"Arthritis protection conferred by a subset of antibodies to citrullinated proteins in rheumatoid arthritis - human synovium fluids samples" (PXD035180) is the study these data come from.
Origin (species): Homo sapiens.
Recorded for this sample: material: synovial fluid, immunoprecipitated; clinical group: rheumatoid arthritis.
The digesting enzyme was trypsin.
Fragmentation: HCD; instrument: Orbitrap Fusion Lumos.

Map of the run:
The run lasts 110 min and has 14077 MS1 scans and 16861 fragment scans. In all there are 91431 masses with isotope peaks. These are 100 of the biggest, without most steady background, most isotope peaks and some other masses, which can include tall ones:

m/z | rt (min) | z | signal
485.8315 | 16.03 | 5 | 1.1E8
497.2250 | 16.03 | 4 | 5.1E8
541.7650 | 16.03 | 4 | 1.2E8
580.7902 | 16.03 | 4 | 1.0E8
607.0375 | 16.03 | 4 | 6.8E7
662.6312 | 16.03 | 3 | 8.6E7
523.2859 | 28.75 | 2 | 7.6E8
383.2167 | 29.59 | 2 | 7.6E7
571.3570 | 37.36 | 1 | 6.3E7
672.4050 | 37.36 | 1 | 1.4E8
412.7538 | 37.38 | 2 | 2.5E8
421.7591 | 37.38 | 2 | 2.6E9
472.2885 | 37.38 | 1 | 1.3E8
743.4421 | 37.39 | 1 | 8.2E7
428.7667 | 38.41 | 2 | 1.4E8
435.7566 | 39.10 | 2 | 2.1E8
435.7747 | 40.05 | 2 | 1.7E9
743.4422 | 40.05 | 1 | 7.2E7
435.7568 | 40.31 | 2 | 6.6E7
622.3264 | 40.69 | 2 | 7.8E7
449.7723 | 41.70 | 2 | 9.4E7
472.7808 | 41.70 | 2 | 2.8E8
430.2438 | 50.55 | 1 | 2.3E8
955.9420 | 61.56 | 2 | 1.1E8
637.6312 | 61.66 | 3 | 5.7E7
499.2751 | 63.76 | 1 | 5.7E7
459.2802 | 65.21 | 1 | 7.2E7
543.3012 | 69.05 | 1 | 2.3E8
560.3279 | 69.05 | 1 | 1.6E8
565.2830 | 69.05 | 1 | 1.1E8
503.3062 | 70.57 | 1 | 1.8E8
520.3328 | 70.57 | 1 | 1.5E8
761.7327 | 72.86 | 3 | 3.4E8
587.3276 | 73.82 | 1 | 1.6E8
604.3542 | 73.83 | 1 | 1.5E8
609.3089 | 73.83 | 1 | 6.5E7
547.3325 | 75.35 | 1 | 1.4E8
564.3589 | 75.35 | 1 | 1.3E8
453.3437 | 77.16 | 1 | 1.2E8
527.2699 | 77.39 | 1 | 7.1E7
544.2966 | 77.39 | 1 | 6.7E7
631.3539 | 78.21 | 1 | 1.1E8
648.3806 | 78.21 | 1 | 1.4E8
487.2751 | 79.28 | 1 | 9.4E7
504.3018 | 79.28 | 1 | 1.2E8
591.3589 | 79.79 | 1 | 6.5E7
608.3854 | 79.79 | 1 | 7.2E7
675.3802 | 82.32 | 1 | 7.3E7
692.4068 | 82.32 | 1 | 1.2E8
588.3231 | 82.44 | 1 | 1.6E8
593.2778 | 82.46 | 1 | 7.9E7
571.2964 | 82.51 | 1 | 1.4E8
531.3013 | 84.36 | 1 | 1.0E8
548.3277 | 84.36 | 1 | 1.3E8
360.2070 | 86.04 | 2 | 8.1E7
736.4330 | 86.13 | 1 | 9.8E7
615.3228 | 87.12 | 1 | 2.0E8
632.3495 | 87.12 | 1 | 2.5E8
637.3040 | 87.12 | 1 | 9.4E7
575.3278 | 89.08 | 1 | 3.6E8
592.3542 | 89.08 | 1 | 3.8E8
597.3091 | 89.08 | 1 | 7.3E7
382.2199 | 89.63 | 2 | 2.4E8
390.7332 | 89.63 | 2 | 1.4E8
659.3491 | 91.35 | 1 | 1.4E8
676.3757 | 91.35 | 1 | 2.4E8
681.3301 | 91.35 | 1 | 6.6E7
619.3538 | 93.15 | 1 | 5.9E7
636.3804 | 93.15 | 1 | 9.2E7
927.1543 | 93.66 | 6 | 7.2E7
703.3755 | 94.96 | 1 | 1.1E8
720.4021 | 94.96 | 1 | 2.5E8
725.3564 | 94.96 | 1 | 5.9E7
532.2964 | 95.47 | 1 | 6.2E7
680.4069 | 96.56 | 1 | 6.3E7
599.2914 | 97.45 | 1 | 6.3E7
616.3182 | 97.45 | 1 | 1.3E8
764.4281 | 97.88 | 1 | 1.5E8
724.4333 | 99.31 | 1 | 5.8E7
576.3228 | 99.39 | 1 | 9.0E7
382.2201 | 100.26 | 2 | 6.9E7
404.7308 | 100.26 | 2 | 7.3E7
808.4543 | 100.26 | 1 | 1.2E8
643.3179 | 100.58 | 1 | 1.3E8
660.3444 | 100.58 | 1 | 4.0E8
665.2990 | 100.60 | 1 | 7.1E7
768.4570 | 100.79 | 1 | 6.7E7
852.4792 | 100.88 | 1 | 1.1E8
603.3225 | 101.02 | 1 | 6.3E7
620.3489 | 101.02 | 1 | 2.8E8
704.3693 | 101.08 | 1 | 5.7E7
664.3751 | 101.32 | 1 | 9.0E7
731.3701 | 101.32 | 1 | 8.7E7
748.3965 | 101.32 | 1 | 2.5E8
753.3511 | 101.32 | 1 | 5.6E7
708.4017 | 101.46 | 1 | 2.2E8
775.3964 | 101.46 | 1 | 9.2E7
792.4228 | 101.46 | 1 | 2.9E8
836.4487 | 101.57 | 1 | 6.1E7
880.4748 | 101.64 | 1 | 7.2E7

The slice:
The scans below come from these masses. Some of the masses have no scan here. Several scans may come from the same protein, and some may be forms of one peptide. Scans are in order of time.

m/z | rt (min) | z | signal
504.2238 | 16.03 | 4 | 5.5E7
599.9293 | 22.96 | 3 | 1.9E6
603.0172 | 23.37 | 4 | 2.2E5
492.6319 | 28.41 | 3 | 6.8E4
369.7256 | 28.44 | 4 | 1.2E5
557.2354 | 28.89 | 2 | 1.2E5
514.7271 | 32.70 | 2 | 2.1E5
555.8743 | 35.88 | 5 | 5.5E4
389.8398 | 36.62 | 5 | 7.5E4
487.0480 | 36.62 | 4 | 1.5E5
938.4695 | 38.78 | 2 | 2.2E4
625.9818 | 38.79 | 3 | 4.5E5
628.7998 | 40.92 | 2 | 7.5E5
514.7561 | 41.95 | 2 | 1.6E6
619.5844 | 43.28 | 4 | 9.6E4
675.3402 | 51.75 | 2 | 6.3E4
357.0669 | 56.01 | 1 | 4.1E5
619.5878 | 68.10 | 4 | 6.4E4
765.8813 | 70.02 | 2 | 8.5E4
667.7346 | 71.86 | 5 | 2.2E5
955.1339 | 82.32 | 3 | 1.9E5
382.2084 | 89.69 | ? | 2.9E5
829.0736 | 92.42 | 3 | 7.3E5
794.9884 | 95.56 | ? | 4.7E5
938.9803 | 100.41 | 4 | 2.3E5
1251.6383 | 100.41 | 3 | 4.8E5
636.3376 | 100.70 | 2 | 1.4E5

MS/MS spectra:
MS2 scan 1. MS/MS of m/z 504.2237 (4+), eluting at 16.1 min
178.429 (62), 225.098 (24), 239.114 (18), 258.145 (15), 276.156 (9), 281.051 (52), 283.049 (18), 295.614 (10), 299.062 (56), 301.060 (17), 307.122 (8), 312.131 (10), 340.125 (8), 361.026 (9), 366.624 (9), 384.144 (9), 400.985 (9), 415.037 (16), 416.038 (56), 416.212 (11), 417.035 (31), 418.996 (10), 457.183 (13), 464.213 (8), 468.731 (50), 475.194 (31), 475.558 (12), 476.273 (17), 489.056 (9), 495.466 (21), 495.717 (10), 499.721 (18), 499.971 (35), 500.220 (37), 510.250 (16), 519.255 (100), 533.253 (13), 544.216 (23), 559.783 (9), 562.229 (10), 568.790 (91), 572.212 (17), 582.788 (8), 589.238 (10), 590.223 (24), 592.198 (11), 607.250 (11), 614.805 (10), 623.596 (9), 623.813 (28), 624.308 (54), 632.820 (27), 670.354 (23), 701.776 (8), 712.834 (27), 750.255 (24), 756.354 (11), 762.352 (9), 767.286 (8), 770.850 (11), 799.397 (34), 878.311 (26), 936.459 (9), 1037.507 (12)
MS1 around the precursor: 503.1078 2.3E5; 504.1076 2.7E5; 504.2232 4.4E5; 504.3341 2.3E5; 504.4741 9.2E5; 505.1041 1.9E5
Peptide: HSSYS[+27.9949]C[+57.0215]QVTHEGHTVEK
P(correct): 85%
Next best: other (confidence 15%)
Peak assignments: 276.156 y2; 476.273 y4; 670.354 y6; 799.397 y7; 936.459 y8; 468.731 y8 2+; 1037.507 y9; 519.255 y9 2+; 568.790 y10 2+; 632.820 y11 2+; 712.834 y12 2+; 475.558 y12 3+; 225.098 b2; 312.131 b3; 475.194 b4; 590.223 b5; 295.614 b5 2+; 750.255 b6; 878.311 b7; 258.145 y2-H2O; 510.250 y9-H2O 2+; 559.783 y10-H2O 2+; 623.813 y11-H2O 2+; 624.308 y11-NH3 2+; 457.183 b4-H2O; 572.212 b5-H2O; 366.624 b6-H2O 2+; 562.229 a5; 499.721 precursor-H2O 4+; 499.971 precursor-NH3 4+; 239.114 internal TH; 500.220 precursor-NH3 4+ 13C

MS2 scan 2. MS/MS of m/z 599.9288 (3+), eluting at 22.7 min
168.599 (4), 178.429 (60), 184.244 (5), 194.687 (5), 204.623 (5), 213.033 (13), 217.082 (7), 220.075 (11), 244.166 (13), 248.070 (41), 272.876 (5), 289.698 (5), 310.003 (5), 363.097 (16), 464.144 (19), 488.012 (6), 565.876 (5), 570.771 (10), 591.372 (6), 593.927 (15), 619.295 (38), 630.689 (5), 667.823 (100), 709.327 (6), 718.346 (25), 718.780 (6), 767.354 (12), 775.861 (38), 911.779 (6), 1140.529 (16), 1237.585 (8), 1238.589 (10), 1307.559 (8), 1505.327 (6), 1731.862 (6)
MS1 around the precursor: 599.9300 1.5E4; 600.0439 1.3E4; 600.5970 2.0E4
Peptide: SC[+57.0215]DTPPPC[+57.0215]PRC[+57.0215]PEPK
P(correct): 90%
Source protein: Immunoglobulin heavy constant gamma 3 (IGHG3, P01860)
Peak assignments: 244.166 y2; 1140.529 y9; 570.771 y9 2+; 1237.585 y10; 619.295 y10 2+; 667.823 y11 2+; 718.346 y12 2+; 775.861 y13 2+; 248.070 b2; 363.097 b3; 464.144 b4; 220.075 a2; 593.927 precursor-H2O 3+; 217.082 internal DT; 1238.589 y10 13C

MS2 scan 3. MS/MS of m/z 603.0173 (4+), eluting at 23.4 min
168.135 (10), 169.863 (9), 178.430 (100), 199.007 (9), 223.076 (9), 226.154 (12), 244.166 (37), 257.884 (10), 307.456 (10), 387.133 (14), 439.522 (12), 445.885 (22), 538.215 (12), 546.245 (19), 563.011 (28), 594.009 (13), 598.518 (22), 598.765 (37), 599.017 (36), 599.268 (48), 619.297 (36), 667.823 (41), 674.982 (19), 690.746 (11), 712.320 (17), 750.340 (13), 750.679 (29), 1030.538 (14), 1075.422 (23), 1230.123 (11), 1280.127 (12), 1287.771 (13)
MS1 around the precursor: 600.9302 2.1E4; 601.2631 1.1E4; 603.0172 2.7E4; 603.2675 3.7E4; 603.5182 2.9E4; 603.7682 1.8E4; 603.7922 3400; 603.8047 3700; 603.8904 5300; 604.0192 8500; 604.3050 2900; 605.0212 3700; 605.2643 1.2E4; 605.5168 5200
Compared with scan 2, the neutral mass is about 611.28 Da heavier. The peaks in common include that scan's y2, y10 2+ and y11 2+. Moved by the same mass: scan 2's b4 to 1075.422 (b9 here).
Peptide: C[+57.0215]PEPKSC[+57.0215]DTPPPC[+57.0215]PRC[+57.0215]PEPK
P(correct): 90%
Source protein: Immunoglobulin heavy constant gamma 3 (IGHG3, P01860)
Peak assignments: 244.166 y2; 619.297 y10 2+; 667.823 y11 2+; 674.982 y17 3+; 750.340 y19 3+; 563.011 y19 4+; 387.133 b3; 1075.422 b9; 538.215 b9 2+; 226.154 y2-H2O; 598.518 precursor-H2O 4+; 598.765 precursor-NH3 4+; 599.017 precursor-NH3 4+ 13C; 599.268 precursor-NH3 4+ 13C2; 750.679 y19 3+ 13C

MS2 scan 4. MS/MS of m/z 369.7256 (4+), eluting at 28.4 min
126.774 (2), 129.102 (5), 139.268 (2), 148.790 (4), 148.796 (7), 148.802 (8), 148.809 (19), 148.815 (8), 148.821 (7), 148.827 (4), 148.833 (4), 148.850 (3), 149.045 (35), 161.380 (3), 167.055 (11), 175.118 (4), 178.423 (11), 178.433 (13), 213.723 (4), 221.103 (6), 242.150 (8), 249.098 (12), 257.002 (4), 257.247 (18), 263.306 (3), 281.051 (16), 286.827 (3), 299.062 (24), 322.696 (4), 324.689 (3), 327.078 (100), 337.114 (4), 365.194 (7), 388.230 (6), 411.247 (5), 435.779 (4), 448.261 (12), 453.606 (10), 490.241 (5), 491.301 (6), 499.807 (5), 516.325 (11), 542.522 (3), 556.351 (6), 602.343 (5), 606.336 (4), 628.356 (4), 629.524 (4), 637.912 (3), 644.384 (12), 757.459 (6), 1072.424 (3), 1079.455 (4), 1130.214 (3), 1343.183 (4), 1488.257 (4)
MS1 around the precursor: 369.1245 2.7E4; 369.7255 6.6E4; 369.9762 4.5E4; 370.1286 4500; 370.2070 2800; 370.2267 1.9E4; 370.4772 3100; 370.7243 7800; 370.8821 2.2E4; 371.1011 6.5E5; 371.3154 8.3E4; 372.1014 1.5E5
Peptide: VQHIQLLQKNVR
P(correct): 99%
Source protein: Fibrinogen alpha chain (FGA, P02671)
Peak assignments: 175.118 y1; 388.230 y3; 516.325 y4; 644.384 y5; 322.696 y5 2+; 435.779 y7 2+; 499.807 y8 2+; 556.351 y9 2+; 365.194 b3; 606.336 b5; 491.301 y8-NH3 2+

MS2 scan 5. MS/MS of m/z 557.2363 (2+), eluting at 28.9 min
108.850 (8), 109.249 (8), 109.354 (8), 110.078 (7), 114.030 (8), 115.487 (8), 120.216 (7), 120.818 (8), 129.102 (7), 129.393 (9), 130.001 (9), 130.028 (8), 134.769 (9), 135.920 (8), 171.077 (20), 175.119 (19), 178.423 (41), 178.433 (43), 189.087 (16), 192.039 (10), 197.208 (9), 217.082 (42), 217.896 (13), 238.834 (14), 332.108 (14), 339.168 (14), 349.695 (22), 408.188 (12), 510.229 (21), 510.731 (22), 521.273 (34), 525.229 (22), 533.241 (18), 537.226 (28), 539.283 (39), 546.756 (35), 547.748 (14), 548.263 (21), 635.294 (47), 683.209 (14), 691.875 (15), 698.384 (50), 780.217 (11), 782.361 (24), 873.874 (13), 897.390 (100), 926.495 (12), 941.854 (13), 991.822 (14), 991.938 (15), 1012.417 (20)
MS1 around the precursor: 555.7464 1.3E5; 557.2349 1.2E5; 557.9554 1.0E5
Peptide: TDS[+27.9949]FSC[+57.0215]NVR
P(correct): 90%
Peak assignments: 175.119 y1; 548.263 y4; 635.294 y5; 782.361 y6; 897.390 y7; 1012.417 y8; 217.082 b2; 332.108 b3; 189.087 a2

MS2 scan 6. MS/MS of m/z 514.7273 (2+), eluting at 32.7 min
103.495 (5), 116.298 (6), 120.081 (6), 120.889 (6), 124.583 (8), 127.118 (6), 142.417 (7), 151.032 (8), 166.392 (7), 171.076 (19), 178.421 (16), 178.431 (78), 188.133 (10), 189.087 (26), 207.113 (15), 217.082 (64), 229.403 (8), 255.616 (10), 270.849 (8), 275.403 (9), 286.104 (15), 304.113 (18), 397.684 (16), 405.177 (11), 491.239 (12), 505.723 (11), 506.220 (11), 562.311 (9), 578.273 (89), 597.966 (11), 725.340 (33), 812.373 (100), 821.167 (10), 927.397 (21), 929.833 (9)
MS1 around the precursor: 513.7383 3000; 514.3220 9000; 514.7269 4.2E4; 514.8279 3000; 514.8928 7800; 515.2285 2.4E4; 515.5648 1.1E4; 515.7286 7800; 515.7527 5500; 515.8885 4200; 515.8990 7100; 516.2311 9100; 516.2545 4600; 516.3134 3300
Relative to scan 5, the neutral mass is about 85.02 Da lighter. Shared peaks include scan 5's b2. Shifted by that mass: that scan's y7 to 812.373, y8 to 927.397.
Peptide: TDSFSCNVR
P(correct): 99%
Peak assignments: 491.239 y4; 578.273 y5; 725.340 y6; 812.373 y7; 927.397 y8; 217.082 b2; 304.113 b3; 397.684 y7-H2O 2+; 286.104 b3-H2O; 189.087 a2; 505.723 precursor-H2O 2+; 120.081 imm F; 506.220 precursor-H2O 2+ 13C

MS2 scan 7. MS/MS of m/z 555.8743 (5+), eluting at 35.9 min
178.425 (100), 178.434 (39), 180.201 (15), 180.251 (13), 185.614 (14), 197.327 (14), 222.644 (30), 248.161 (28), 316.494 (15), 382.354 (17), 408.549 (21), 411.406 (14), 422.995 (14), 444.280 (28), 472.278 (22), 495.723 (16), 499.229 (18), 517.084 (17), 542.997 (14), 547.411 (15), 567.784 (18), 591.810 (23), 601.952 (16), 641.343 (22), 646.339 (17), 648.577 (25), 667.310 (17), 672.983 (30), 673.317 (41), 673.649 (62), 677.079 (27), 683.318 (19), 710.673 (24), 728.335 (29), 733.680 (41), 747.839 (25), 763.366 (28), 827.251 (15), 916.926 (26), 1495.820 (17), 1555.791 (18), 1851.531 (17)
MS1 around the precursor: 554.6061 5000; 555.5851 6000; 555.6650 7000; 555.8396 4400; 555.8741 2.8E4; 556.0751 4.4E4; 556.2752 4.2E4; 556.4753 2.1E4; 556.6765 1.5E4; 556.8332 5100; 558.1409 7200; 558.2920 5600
Peptide: ADYEKHKVYAC[+57.0215]EVTHQGLS[+27.9949]SPVTK
P(correct): 20%
Next best: ADYEKHKVYAC[+57.0215]EVTHQGLSS[+27.9949]PVTK (confidence 20%); other (confidence 60%)
Localization is not certain.
Source protein: Immunoglobulin kappa light chain (P0DOX7) (or a close relative), if the peptide is right
Peak assignments for the first candidate: 248.161 y2; 444.280 y4; 222.644 y4 2+; 646.339 y6; 591.810 y11 2+; 641.343 y12 2+; 567.784 b9 2+; 683.318 b11 2+; 747.839 b12 2+; 672.983 b17 3+; 710.673 b18 3+; 673.317 b17 3+ 13C; 673.649 b17 3+ 13C2

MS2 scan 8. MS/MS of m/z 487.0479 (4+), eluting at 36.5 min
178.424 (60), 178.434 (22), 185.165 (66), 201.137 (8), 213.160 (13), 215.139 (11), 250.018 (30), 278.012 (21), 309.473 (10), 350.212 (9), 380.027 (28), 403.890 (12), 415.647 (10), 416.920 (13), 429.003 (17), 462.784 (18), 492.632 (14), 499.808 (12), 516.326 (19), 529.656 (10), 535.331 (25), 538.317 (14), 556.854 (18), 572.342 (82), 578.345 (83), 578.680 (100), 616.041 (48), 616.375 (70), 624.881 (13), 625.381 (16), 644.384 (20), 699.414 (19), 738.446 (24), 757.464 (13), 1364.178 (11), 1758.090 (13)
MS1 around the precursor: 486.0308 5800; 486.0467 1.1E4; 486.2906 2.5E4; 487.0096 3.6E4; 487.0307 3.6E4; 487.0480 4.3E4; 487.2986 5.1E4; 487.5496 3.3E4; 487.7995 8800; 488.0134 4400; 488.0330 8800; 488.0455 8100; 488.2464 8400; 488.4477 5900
Relative to scan 4, the neutral mass is about 469.29 Da heavier. The peaks in common include scan 4's y4, y5 and y8 2+.
Peptide: VIEKVQHIQLLQKNVR
P(correct): 99%
Source protein: Fibrinogen alpha chain (FGA, P02671)
Peak assignments: 516.326 y4; 644.384 y5; 757.464 y6; 499.808 y8 2+; 624.881 y10 2+; 416.920 y10 3+; 738.446 y12 2+; 492.632 y12 3+; 535.331 y13 3+; 578.345 y14 3+; 616.041 y15 3+; 213.160 b2; 538.317 b9 2+; 185.165 a2; 578.680 y14 3+ 13C; 616.375 y15 3+ 13C; 625.381 y10 2+ 13C

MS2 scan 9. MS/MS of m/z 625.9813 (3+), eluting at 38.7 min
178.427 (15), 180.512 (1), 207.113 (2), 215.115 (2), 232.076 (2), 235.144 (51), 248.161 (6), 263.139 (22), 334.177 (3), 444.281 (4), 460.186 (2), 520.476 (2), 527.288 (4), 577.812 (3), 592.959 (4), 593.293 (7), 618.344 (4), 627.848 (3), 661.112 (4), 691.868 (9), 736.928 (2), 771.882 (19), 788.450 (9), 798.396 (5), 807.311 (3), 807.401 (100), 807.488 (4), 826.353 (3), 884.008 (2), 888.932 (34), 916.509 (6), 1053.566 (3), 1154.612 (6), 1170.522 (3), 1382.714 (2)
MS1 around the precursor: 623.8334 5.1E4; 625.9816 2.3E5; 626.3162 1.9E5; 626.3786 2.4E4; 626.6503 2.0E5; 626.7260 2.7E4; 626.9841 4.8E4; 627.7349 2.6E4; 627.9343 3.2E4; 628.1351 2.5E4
Peptide: VYAC[+57.0215]EVTHQGLSSPVTK
P(correct): 99%
Source protein: Immunoglobulin kappa light chain (P0DOX7) (or a close relative)
Peak assignments: 248.161 y2; 444.281 y4; 618.344 y6; 788.450 y8; 916.509 y9; 1053.566 y10; 527.288 y10 2+; 1154.612 y11; 577.812 y11 2+; 1382.714 y13; 691.868 y13 2+; 771.882 y14 2+; 807.401 y15 2+; 888.932 y16 2+; 592.959 y16 3+; 263.139 b2; 334.177 b3; 798.396 y15-H2O 2+; 235.144 a2; 232.076 internal AC[+57.0215]; 460.186 internal AC[+57.0215]EV; 593.293 y16 3+ 13C

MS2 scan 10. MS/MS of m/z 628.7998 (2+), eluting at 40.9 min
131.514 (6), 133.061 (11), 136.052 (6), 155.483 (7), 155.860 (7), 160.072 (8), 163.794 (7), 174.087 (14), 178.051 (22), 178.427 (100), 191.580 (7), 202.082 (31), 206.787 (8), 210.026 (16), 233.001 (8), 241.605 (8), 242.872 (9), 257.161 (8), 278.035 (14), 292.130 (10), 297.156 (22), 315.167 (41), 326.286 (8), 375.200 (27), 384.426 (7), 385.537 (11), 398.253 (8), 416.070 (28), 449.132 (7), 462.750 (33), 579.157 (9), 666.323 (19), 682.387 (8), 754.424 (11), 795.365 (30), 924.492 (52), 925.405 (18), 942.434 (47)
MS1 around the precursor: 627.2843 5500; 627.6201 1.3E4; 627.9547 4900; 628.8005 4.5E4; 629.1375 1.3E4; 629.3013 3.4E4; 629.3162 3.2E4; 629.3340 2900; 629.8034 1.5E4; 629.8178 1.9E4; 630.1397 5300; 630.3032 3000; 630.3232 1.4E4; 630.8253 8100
Peptide: NSLFEYQKNN
P(correct): 99%
Source protein: Fibrinogen alpha chain (FGA, P02671)
Peak assignments: 133.061 y1; 375.200 y3; 666.323 y5; 795.365 y6; 942.434 y7; 202.082 b2; 315.167 b3; 925.405 y7-NH3; 297.156 b3-H2O; 174.087 a2

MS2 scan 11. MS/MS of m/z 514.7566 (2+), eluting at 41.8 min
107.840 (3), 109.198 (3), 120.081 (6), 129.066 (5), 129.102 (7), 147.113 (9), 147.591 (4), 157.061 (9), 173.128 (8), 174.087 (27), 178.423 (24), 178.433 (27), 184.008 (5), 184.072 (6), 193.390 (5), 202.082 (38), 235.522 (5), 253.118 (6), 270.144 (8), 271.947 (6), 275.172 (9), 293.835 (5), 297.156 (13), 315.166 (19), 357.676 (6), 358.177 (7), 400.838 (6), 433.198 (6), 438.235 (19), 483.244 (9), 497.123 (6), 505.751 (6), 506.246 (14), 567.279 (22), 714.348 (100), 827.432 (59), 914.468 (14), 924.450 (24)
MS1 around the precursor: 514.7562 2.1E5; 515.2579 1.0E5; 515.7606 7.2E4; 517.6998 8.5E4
Against scan 10, this peptide measures about 228.09 Da lighter. Recurring here: that scan's b2 and b3. Shifted by that mass: scan 10's y3 to 147.113 (y1 here), y5 to 438.235 (y3 here), y6 to 567.279 (y4 here), y7 to 714.348 (y5 here).
Peptide: NSLFEYQK
P(correct): 99%
Source protein: Fibrinogen alpha chain (FGA, P02671)
Peak assignments: 147.113 y1; 275.172 y2; 438.235 y3; 567.279 y4; 714.348 y5; 357.676 y5 2+; 827.432 y6; 914.468 y7; 202.082 b2; 315.166 b3; 129.102 y1-H2O; 184.072 b2-H2O; 297.156 b3-H2O; 174.087 a2; 505.751 precursor-H2O 2+; 506.246 precursor-NH3 2+; 120.081 imm F

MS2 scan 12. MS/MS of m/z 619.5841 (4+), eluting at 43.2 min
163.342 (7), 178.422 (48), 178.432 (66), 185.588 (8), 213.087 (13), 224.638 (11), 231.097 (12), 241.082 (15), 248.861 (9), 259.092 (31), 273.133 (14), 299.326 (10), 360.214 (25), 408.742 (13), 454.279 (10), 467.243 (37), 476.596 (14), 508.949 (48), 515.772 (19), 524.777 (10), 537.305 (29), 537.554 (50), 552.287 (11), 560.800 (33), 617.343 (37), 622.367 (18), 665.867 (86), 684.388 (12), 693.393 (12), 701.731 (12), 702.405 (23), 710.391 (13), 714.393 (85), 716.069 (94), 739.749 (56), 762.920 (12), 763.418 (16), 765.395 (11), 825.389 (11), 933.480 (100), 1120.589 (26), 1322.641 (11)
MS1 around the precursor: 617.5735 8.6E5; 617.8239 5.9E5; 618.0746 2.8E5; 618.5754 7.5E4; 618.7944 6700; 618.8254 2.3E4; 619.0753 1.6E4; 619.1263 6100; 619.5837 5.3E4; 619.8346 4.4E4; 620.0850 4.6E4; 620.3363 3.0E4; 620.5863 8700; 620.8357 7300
Peptide: EEAPSLRPAPPPISGGGYR[+0.9840]ARPAK
P(correct): 25%
Next best: EEAPSLRPAPPPISGGGYRAR[+0.9840]PAK (confidence 10%); other (confidence 65%)
Localization is not certain.
Source protein: Fibrinogen beta chain (FGB, P02675), if the peptide is right
Peak assignments for the first candidate: 1120.589 y11; 560.800 y11 2+; 617.343 y12 2+; 665.867 y13 2+; 714.393 y14 2+; 476.596 y14 3+; 762.920 y15 2+; 508.949 y15 3+; 716.069 y21 3+; 537.305 y21 4+; 739.749 y22 3+; 259.092 b2; 524.777 b10 2+; 454.279 y4-NH3; 552.287 y11-NH3 2+; 241.082 b2-H2O; 765.395 b7-H2O; 933.480 b9-H2O; 467.243 b9-H2O 2+; 515.772 b10-H2O 2+; 231.097 a2; 622.367 internal PSLRPA; 537.554 y21 4+ 13C; 763.418 y15 2+ 13C

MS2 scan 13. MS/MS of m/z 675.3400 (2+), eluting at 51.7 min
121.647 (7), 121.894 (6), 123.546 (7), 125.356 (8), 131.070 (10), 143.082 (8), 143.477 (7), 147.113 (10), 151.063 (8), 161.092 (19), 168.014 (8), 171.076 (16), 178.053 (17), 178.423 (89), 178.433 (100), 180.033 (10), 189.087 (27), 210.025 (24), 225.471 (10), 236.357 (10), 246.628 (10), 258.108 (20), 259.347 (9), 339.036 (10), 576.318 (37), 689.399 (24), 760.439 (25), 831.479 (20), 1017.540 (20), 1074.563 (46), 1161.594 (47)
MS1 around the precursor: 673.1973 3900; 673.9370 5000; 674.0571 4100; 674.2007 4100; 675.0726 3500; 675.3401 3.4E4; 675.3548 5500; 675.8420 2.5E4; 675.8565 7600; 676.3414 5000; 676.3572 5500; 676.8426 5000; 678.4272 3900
Peptide: STSGGT[+27.9949]AALGC[+57.0215]LVK
P(correct): 90%
Source protein: Immunoglobulin gamma-1 heavy chain (P0DOX5) (or a close relative)
Peak assignments: 147.113 y1; 576.318 y5; 689.399 y6; 760.439 y7; 831.479 y8; 1017.540 y10; 1074.563 y11; 1161.594 y12; 189.087 b2; 171.076 b2-H2O; 258.108 b3-H2O; 161.092 a2; 143.082 internal AA

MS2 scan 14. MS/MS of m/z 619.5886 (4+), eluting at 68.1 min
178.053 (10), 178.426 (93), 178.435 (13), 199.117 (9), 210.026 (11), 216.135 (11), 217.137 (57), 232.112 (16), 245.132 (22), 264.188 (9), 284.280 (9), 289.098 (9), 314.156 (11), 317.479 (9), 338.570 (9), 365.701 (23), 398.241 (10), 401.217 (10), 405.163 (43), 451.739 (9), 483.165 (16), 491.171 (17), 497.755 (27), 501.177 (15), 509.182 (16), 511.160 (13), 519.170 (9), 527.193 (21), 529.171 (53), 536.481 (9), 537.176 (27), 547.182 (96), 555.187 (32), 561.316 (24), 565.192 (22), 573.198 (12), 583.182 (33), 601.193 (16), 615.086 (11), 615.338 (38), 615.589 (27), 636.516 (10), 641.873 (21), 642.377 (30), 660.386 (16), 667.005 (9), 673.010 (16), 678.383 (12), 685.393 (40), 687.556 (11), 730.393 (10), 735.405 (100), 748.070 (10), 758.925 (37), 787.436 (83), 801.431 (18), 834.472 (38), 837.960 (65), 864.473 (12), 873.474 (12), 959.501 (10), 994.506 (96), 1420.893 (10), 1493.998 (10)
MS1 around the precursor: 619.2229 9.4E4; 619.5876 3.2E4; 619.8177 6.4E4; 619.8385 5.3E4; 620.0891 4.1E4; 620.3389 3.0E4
Peptide: SKLIC[+57.0215]QATGFSPRQIQVSWLR
P(correct): 90%
Source protein: Immunoglobulin heavy constant mu (IGHM, P01871)
Peak assignments: 561.316 y4; 660.386 y5; 641.873 y10 2+; 685.393 y11 2+; 758.925 y12 2+; 787.436 y13 2+; 837.960 y14 2+; 873.474 y15 2+; 216.135 b2; 730.393 b6; 365.701 b6 2+; 801.431 b7; 401.217 b7 2+; 451.739 b8 2+; 959.501 b9; 642.377 y5-H2O; 864.473 y15-H2O 2+; 615.086 precursor-H2O 4+; 615.338 precursor-NH3 4+; 615.589 precursor-NH3 4+ 13C

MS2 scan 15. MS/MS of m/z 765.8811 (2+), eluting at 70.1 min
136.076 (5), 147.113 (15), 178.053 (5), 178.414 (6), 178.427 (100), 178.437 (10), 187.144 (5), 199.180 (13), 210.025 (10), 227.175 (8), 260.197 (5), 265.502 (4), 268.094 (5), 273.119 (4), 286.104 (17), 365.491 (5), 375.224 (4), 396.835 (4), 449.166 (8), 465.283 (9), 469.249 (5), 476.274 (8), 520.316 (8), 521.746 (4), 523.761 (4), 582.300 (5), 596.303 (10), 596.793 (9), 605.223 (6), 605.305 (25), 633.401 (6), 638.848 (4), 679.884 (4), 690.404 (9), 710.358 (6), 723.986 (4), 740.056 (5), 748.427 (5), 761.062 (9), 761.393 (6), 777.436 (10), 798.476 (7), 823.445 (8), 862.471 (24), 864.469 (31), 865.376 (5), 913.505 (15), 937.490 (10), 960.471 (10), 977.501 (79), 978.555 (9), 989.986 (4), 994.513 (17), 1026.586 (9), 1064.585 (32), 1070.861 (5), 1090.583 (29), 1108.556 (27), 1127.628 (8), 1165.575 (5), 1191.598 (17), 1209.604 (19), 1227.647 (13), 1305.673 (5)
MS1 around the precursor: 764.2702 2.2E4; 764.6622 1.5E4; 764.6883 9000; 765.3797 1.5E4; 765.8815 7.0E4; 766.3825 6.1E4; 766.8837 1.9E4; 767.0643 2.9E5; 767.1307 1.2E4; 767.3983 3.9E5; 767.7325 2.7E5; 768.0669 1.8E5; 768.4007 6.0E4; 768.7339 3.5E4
Peptide: DSTYSLSSTLTLS[+27.9949]K
P(correct): 85%
Next best: other (confidence 15%)
Source protein: Immunoglobulin kappa light chain (P0DOX7) (or a close relative)
Peak assignments: 147.113 y1; 375.224 y3; 476.274 y4; 690.404 y6; 777.436 y7; 864.469 y8; 1064.585 y10; 1227.647 y11; 286.104 b3-H2O; 449.166 b4-H2O; 136.076 imm Y

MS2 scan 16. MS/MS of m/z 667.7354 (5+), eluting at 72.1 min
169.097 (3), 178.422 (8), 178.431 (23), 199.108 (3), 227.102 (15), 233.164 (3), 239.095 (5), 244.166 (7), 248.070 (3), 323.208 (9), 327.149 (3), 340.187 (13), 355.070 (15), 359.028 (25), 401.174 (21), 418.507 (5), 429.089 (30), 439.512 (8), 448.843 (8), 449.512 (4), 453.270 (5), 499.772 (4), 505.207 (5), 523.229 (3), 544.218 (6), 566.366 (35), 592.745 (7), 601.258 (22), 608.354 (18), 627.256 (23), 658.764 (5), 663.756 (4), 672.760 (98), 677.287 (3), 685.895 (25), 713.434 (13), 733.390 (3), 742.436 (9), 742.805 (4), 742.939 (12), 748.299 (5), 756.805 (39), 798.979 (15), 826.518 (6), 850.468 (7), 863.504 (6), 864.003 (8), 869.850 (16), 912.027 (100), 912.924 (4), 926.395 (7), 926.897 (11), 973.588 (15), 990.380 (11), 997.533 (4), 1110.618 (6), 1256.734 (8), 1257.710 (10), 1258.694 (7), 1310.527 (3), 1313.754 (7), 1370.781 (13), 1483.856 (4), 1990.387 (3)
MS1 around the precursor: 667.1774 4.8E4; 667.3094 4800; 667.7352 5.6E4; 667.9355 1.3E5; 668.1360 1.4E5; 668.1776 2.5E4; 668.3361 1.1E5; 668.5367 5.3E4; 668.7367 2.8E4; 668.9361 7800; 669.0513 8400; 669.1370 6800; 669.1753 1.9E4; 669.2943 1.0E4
Peptide: SC[+57.0215]DKTHTC[+57.0215]PPC[+57.0215]PAPELLGGPSVFLFPPKPK
P(correct): 99%
Source protein: Immunoglobulin gamma-1 heavy chain (P0DOX5) (or a close relative)
Peak assignments: 244.166 y2; 566.366 y5; 713.434 y6; 826.518 y7; 973.588 y8; 1256.734 y11; 1313.754 y12; 1370.781 y13; 685.895 y13 2+; 1483.856 y14; 742.436 y14 2+; 798.979 y15 2+; 863.504 y16 2+; 912.027 y17 2+; 608.354 y17 3+; 248.070 b2; 990.380 b8; 544.218 b9 2+; 592.745 b10 2+; 672.760 b11 2+; 448.843 b11 3+; 756.805 b13 2+; 869.850 b15 2+; 926.395 b16 2+; 663.756 b11-H2O 2+; 169.097 internal PA; 199.108 internal PE-CO; 227.102 internal PE; 323.208 internal PPK; 340.187 internal PEL; 453.270 internal PELL; 505.207 internal C[+57.0215]DKT; 523.229 internal PPC[+57.0215]PA; 742.939 y14 2+ 13C; 864.003 y16 2+ 13C; 926.897 b16 2+ 13C

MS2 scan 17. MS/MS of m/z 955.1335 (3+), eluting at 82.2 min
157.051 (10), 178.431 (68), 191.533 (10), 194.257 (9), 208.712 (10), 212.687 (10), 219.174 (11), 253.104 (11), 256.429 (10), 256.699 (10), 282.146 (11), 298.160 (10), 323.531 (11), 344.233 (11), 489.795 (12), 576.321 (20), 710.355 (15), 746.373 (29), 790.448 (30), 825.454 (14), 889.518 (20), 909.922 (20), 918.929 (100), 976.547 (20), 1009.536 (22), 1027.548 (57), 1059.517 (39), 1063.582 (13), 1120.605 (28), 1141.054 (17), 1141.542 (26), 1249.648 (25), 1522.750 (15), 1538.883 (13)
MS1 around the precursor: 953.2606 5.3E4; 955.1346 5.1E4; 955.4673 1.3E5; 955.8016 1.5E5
Peptide: TTPPSVYPLAPGC[+57.0215]GDTT[+27.9949]GSSVTLGC[+57.0215]LVK
P(correct): 40%
Next best: other (confidence 60%)
Peak assignments: 576.321 y5; 790.448 y7; 889.518 y8; 976.547 y9; 1063.582 y10; 1120.605 y11; 1249.648 y12; 1522.750 y15; 918.929 y18 2+; 1059.517 y21 2+; 1141.054 y22 2+; 746.373 b7; 1027.548 b10; 909.922 y18-H2O 2+; 282.146 b3-H2O; 1009.536 b10-H2O

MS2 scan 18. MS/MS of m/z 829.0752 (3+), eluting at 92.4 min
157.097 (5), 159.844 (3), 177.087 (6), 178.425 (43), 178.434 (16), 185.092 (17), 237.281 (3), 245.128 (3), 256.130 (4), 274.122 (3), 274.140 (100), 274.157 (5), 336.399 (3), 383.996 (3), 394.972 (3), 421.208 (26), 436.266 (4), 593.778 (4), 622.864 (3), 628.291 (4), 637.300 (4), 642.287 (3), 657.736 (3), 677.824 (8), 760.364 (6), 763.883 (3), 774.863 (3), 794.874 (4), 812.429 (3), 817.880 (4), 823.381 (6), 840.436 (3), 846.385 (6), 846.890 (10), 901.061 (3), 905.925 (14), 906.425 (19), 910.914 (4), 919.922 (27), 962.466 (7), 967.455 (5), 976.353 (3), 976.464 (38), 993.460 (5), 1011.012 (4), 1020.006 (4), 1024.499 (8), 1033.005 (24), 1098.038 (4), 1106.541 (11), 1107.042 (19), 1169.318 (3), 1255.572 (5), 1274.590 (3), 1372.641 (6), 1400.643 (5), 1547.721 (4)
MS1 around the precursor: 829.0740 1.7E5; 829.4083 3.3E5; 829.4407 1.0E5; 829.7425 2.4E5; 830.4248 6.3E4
Peptide: KGHIYQGSEADSVFS[+27.9949]GFLIFPSA
P(correct): 85%
Next best: other (confidence 15%)
Source protein: Complement C1q subcomponent subunit A (C1QA, P02745)
Peak assignments: 177.087 y2; 274.140 y3; 421.208 y4; 436.266 b4; 593.778 b11 2+; 637.300 b12 2+; 1372.641 b13; 760.364 b14 2+; 817.880 b15 2+; 846.385 b16 2+; 919.922 b17 2+; 976.464 b18 2+; 1033.005 b19 2+; 1106.541 b20 2+; 256.130 y3-H2O; 1255.572 b12-H2O; 628.291 b12-H2O 2+; 677.824 b13-H2O 2+; 910.914 b17-H2O 2+; 967.455 b18-H2O 2+; 1024.499 b19-NH3 2+; 157.097 internal PS-CO; 185.092 internal PS; 245.128 internal FP; 846.890 b16 2+ 13C; 1107.042 b20 2+ 13C

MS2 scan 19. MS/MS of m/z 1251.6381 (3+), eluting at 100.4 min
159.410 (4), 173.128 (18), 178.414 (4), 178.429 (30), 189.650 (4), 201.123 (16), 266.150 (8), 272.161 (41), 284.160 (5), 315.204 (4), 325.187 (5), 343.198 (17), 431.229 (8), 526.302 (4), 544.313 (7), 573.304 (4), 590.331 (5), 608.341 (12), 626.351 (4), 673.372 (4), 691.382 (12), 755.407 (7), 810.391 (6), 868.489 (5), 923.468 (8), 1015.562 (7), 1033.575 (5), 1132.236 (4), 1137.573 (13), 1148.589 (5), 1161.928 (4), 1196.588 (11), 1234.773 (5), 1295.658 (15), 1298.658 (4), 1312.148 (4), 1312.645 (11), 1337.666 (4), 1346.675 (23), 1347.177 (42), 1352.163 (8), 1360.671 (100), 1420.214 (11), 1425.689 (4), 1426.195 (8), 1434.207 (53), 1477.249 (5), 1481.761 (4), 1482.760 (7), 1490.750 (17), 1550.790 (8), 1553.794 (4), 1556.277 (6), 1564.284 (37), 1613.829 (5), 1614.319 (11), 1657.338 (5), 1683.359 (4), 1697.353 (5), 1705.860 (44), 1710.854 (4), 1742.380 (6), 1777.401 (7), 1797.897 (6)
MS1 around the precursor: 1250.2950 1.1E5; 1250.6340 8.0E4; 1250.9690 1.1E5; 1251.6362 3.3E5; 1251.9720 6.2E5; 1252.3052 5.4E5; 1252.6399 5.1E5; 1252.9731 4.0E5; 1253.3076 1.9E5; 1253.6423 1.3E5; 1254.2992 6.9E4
Peptide: TVAAPSVFIFPPS[+27.9949]DEQLKSGTASVVC[+57.0215]LLNNFYPR
P(correct): 85%
Next best: other (confidence 15%)
Source protein: Immunoglobulin kappa light chain (P0DOX7) (or a close relative)
Peak assignments: 810.391 y6; 923.468 y7; 1196.588 y9; 1295.658 y10; 1481.761 y12; 1710.854 y15; 1797.897 y16; 1148.589 y20 2+; 1312.148 y23 2+; 1360.671 y24 2+; 1434.207 y25 2+; 1490.750 y26 2+; 1564.284 y27 2+; 1613.829 y28 2+; 1657.338 y29 2+; 1705.860 y30 2+; 201.123 b2; 272.161 b3; 343.198 b4; 626.351 b7; 1033.575 b10; 1352.163 y24-NH3 2+; 1425.689 y25-NH3 2+; 1697.353 y30-NH3 2+; 325.187 b4-H2O; 608.341 b7-H2O; 755.407 b8-H2O; 868.489 b9-H2O; 1015.562 b10-H2O; 173.128 a2; 315.204 a4; 266.150 internal PSV-H2O; 284.160 internal PSV; 431.229 internal PSVF; 544.313 internal PSVFI; 691.382 internal PSVFIF; 1312.645 y23 2+ 13C; 1426.195 y25-NH3 2+ 13C; 1614.319 y28 2+ 13C

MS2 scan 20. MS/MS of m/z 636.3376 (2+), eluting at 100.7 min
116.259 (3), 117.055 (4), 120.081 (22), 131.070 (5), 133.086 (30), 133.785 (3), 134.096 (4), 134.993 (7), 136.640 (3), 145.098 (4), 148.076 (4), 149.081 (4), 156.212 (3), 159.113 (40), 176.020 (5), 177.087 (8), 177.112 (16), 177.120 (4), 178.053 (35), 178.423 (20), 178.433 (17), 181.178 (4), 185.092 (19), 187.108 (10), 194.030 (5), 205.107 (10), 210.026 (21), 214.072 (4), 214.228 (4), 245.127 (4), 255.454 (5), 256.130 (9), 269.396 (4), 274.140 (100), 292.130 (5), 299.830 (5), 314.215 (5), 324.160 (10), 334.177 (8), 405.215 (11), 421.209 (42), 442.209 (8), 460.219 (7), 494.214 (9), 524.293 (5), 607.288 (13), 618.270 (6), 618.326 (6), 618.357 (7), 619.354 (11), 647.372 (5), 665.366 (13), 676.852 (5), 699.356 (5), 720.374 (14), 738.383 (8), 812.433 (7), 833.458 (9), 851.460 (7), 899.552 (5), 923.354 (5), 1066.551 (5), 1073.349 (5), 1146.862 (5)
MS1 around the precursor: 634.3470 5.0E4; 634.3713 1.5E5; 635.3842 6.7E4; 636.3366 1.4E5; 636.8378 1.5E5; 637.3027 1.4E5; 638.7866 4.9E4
Peptide: SVFSGFLIFPSA
P(correct): 99%
Source protein: Complement C1q subcomponent subunit A (C1QA, P02745)
Peak assignments: 177.087 y2; 274.140 y3; 647.372 y6; 187.108 b2; 334.177 b3; 421.209 b4; 738.383 b7; 851.460 b8; 256.130 y3-H2O; 460.219 b5-H2O; 607.288 b6-H2O; 720.374 b7-H2O; 833.458 b8-H2O; 159.113 a2; 185.092 internal PS; 245.127 internal FP; 292.130 internal FSG; 405.215 internal SGFL; 120.081 imm F

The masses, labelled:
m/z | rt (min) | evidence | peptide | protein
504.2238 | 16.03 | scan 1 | HSSYS[+27.9949]C[+57.0215]QVTHEGHTVEK | -
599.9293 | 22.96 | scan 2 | SC[+57.0215]DTPPPC[+57.0215]PRC[+57.0215]PEPK | IGHG3
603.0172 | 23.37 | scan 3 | C[+57.0215]PEPKSC[+57.0215]DTPPPC[+57.0215]PRC[+57.0215]PEPK | IGHG3
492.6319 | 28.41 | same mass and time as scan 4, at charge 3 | VQHIQLLQKNVR | FGA
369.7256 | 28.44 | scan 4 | VQHIQLLQKNVR | FGA
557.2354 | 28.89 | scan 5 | TDS[+27.9949]FSC[+57.0215]NVR | -
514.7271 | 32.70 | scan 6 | TDSFSCNVR | -
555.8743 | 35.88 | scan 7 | ADYEKHKVYAC[+57.0215]EVTHQGLS[+27.9949]SPVTK (only a guess) | Immunoglobulin kappa light chain (P0DOX7) (or a close relative), if the peptide is right
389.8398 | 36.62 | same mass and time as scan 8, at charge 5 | VIEKVQHIQLLQKNVR | FGA
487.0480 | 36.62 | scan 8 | VIEKVQHIQLLQKNVR | FGA
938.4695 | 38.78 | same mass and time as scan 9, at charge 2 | VYAC[+57.0215]EVTHQGLSSPVTK | Immunoglobulin kappa light chain (P0DOX7) (or a close relative)
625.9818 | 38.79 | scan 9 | VYAC[+57.0215]EVTHQGLSSPVTK | Immunoglobulin kappa light chain (P0DOX7) (or a close relative)
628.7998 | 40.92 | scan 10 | NSLFEYQKNN | FGA
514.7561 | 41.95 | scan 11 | NSLFEYQK | FGA
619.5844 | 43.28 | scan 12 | EEAPSLRPAPPPISGGGYR[+0.9840]ARPAK (only a guess) | FGB, if the peptide is right
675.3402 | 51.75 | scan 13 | STSGGT[+27.9949]AALGC[+57.0215]LVK | Immunoglobulin gamma-1 heavy chain (P0DOX5) (or a close relative)
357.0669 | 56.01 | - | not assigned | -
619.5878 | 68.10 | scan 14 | SKLIC[+57.0215]QATGFSPRQIQVSWLR | IGHM
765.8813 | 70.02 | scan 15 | DSTYSLSSTLTLS[+27.9949]K | Immunoglobulin kappa light chain (P0DOX7) (or a close relative)
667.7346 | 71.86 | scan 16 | SC[+57.0215]DKTHTC[+57.0215]PPC[+57.0215]PAPELLGGPSVFLFPPKPK | Immunoglobulin gamma-1 heavy chain (P0DOX5) (or a close relative)
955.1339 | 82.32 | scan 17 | TTPPSVYPLAPGC[+57.0215]GDTT[+27.9949]GSSVTLGC[+57.0215]LVK (only a guess) | -
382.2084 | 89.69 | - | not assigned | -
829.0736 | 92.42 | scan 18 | KGHIYQGSEADSVFS[+27.9949]GFLIFPSA | C1QA
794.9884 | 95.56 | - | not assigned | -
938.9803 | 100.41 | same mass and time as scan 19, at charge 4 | TVAAPSVFIFPPS[+27.9949]DEQLKSGTASVVC[+57.0215]LLNNFYPR | Immunoglobulin kappa light chain (P0DOX7) (or a close relative)
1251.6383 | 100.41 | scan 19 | TVAAPSVFIFPPS[+27.9949]DEQLKSGTASVVC[+57.0215]LLNNFYPR | Immunoglobulin kappa light chain (P0DOX7) (or a close relative)
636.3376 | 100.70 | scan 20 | SVFSGFLIFPSA | C1QA

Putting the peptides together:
- Scans 2 and 3: 2 peptides of Immunoglobulin heavy constant gamma 3 (IGHG3, P01860). These scans cover residues 114-133 of its 446 residues.
- Scans 4, 8, 10 and 11: 4 peptides of Fibrinogen alpha chain (FGA, P02671). These scans cover residues 90-99 and 145-160 of its 866 residues.
- Scans 9, 15 and 19: 3 peptides of Immunoglobulin kappa light chain (P0DOX7). These scans cover residues 109-142, 170-183 and 191-207 of its 214 residues. Each could also come from a close relative. Scan 7 may belong here too.
- Scans 13 and 16: 2 peptides of Immunoglobulin gamma-1 heavy chain (P0DOX5). These scans cover residues 136-149 and 221-250 of its 449 residues. Each could also come from a close relative.
- Scans 18 and 20: 2 peptides of Complement C1q subcomponent subunit A (C1QA, P02745). These scans cover residues 223-245 of its 245 residues.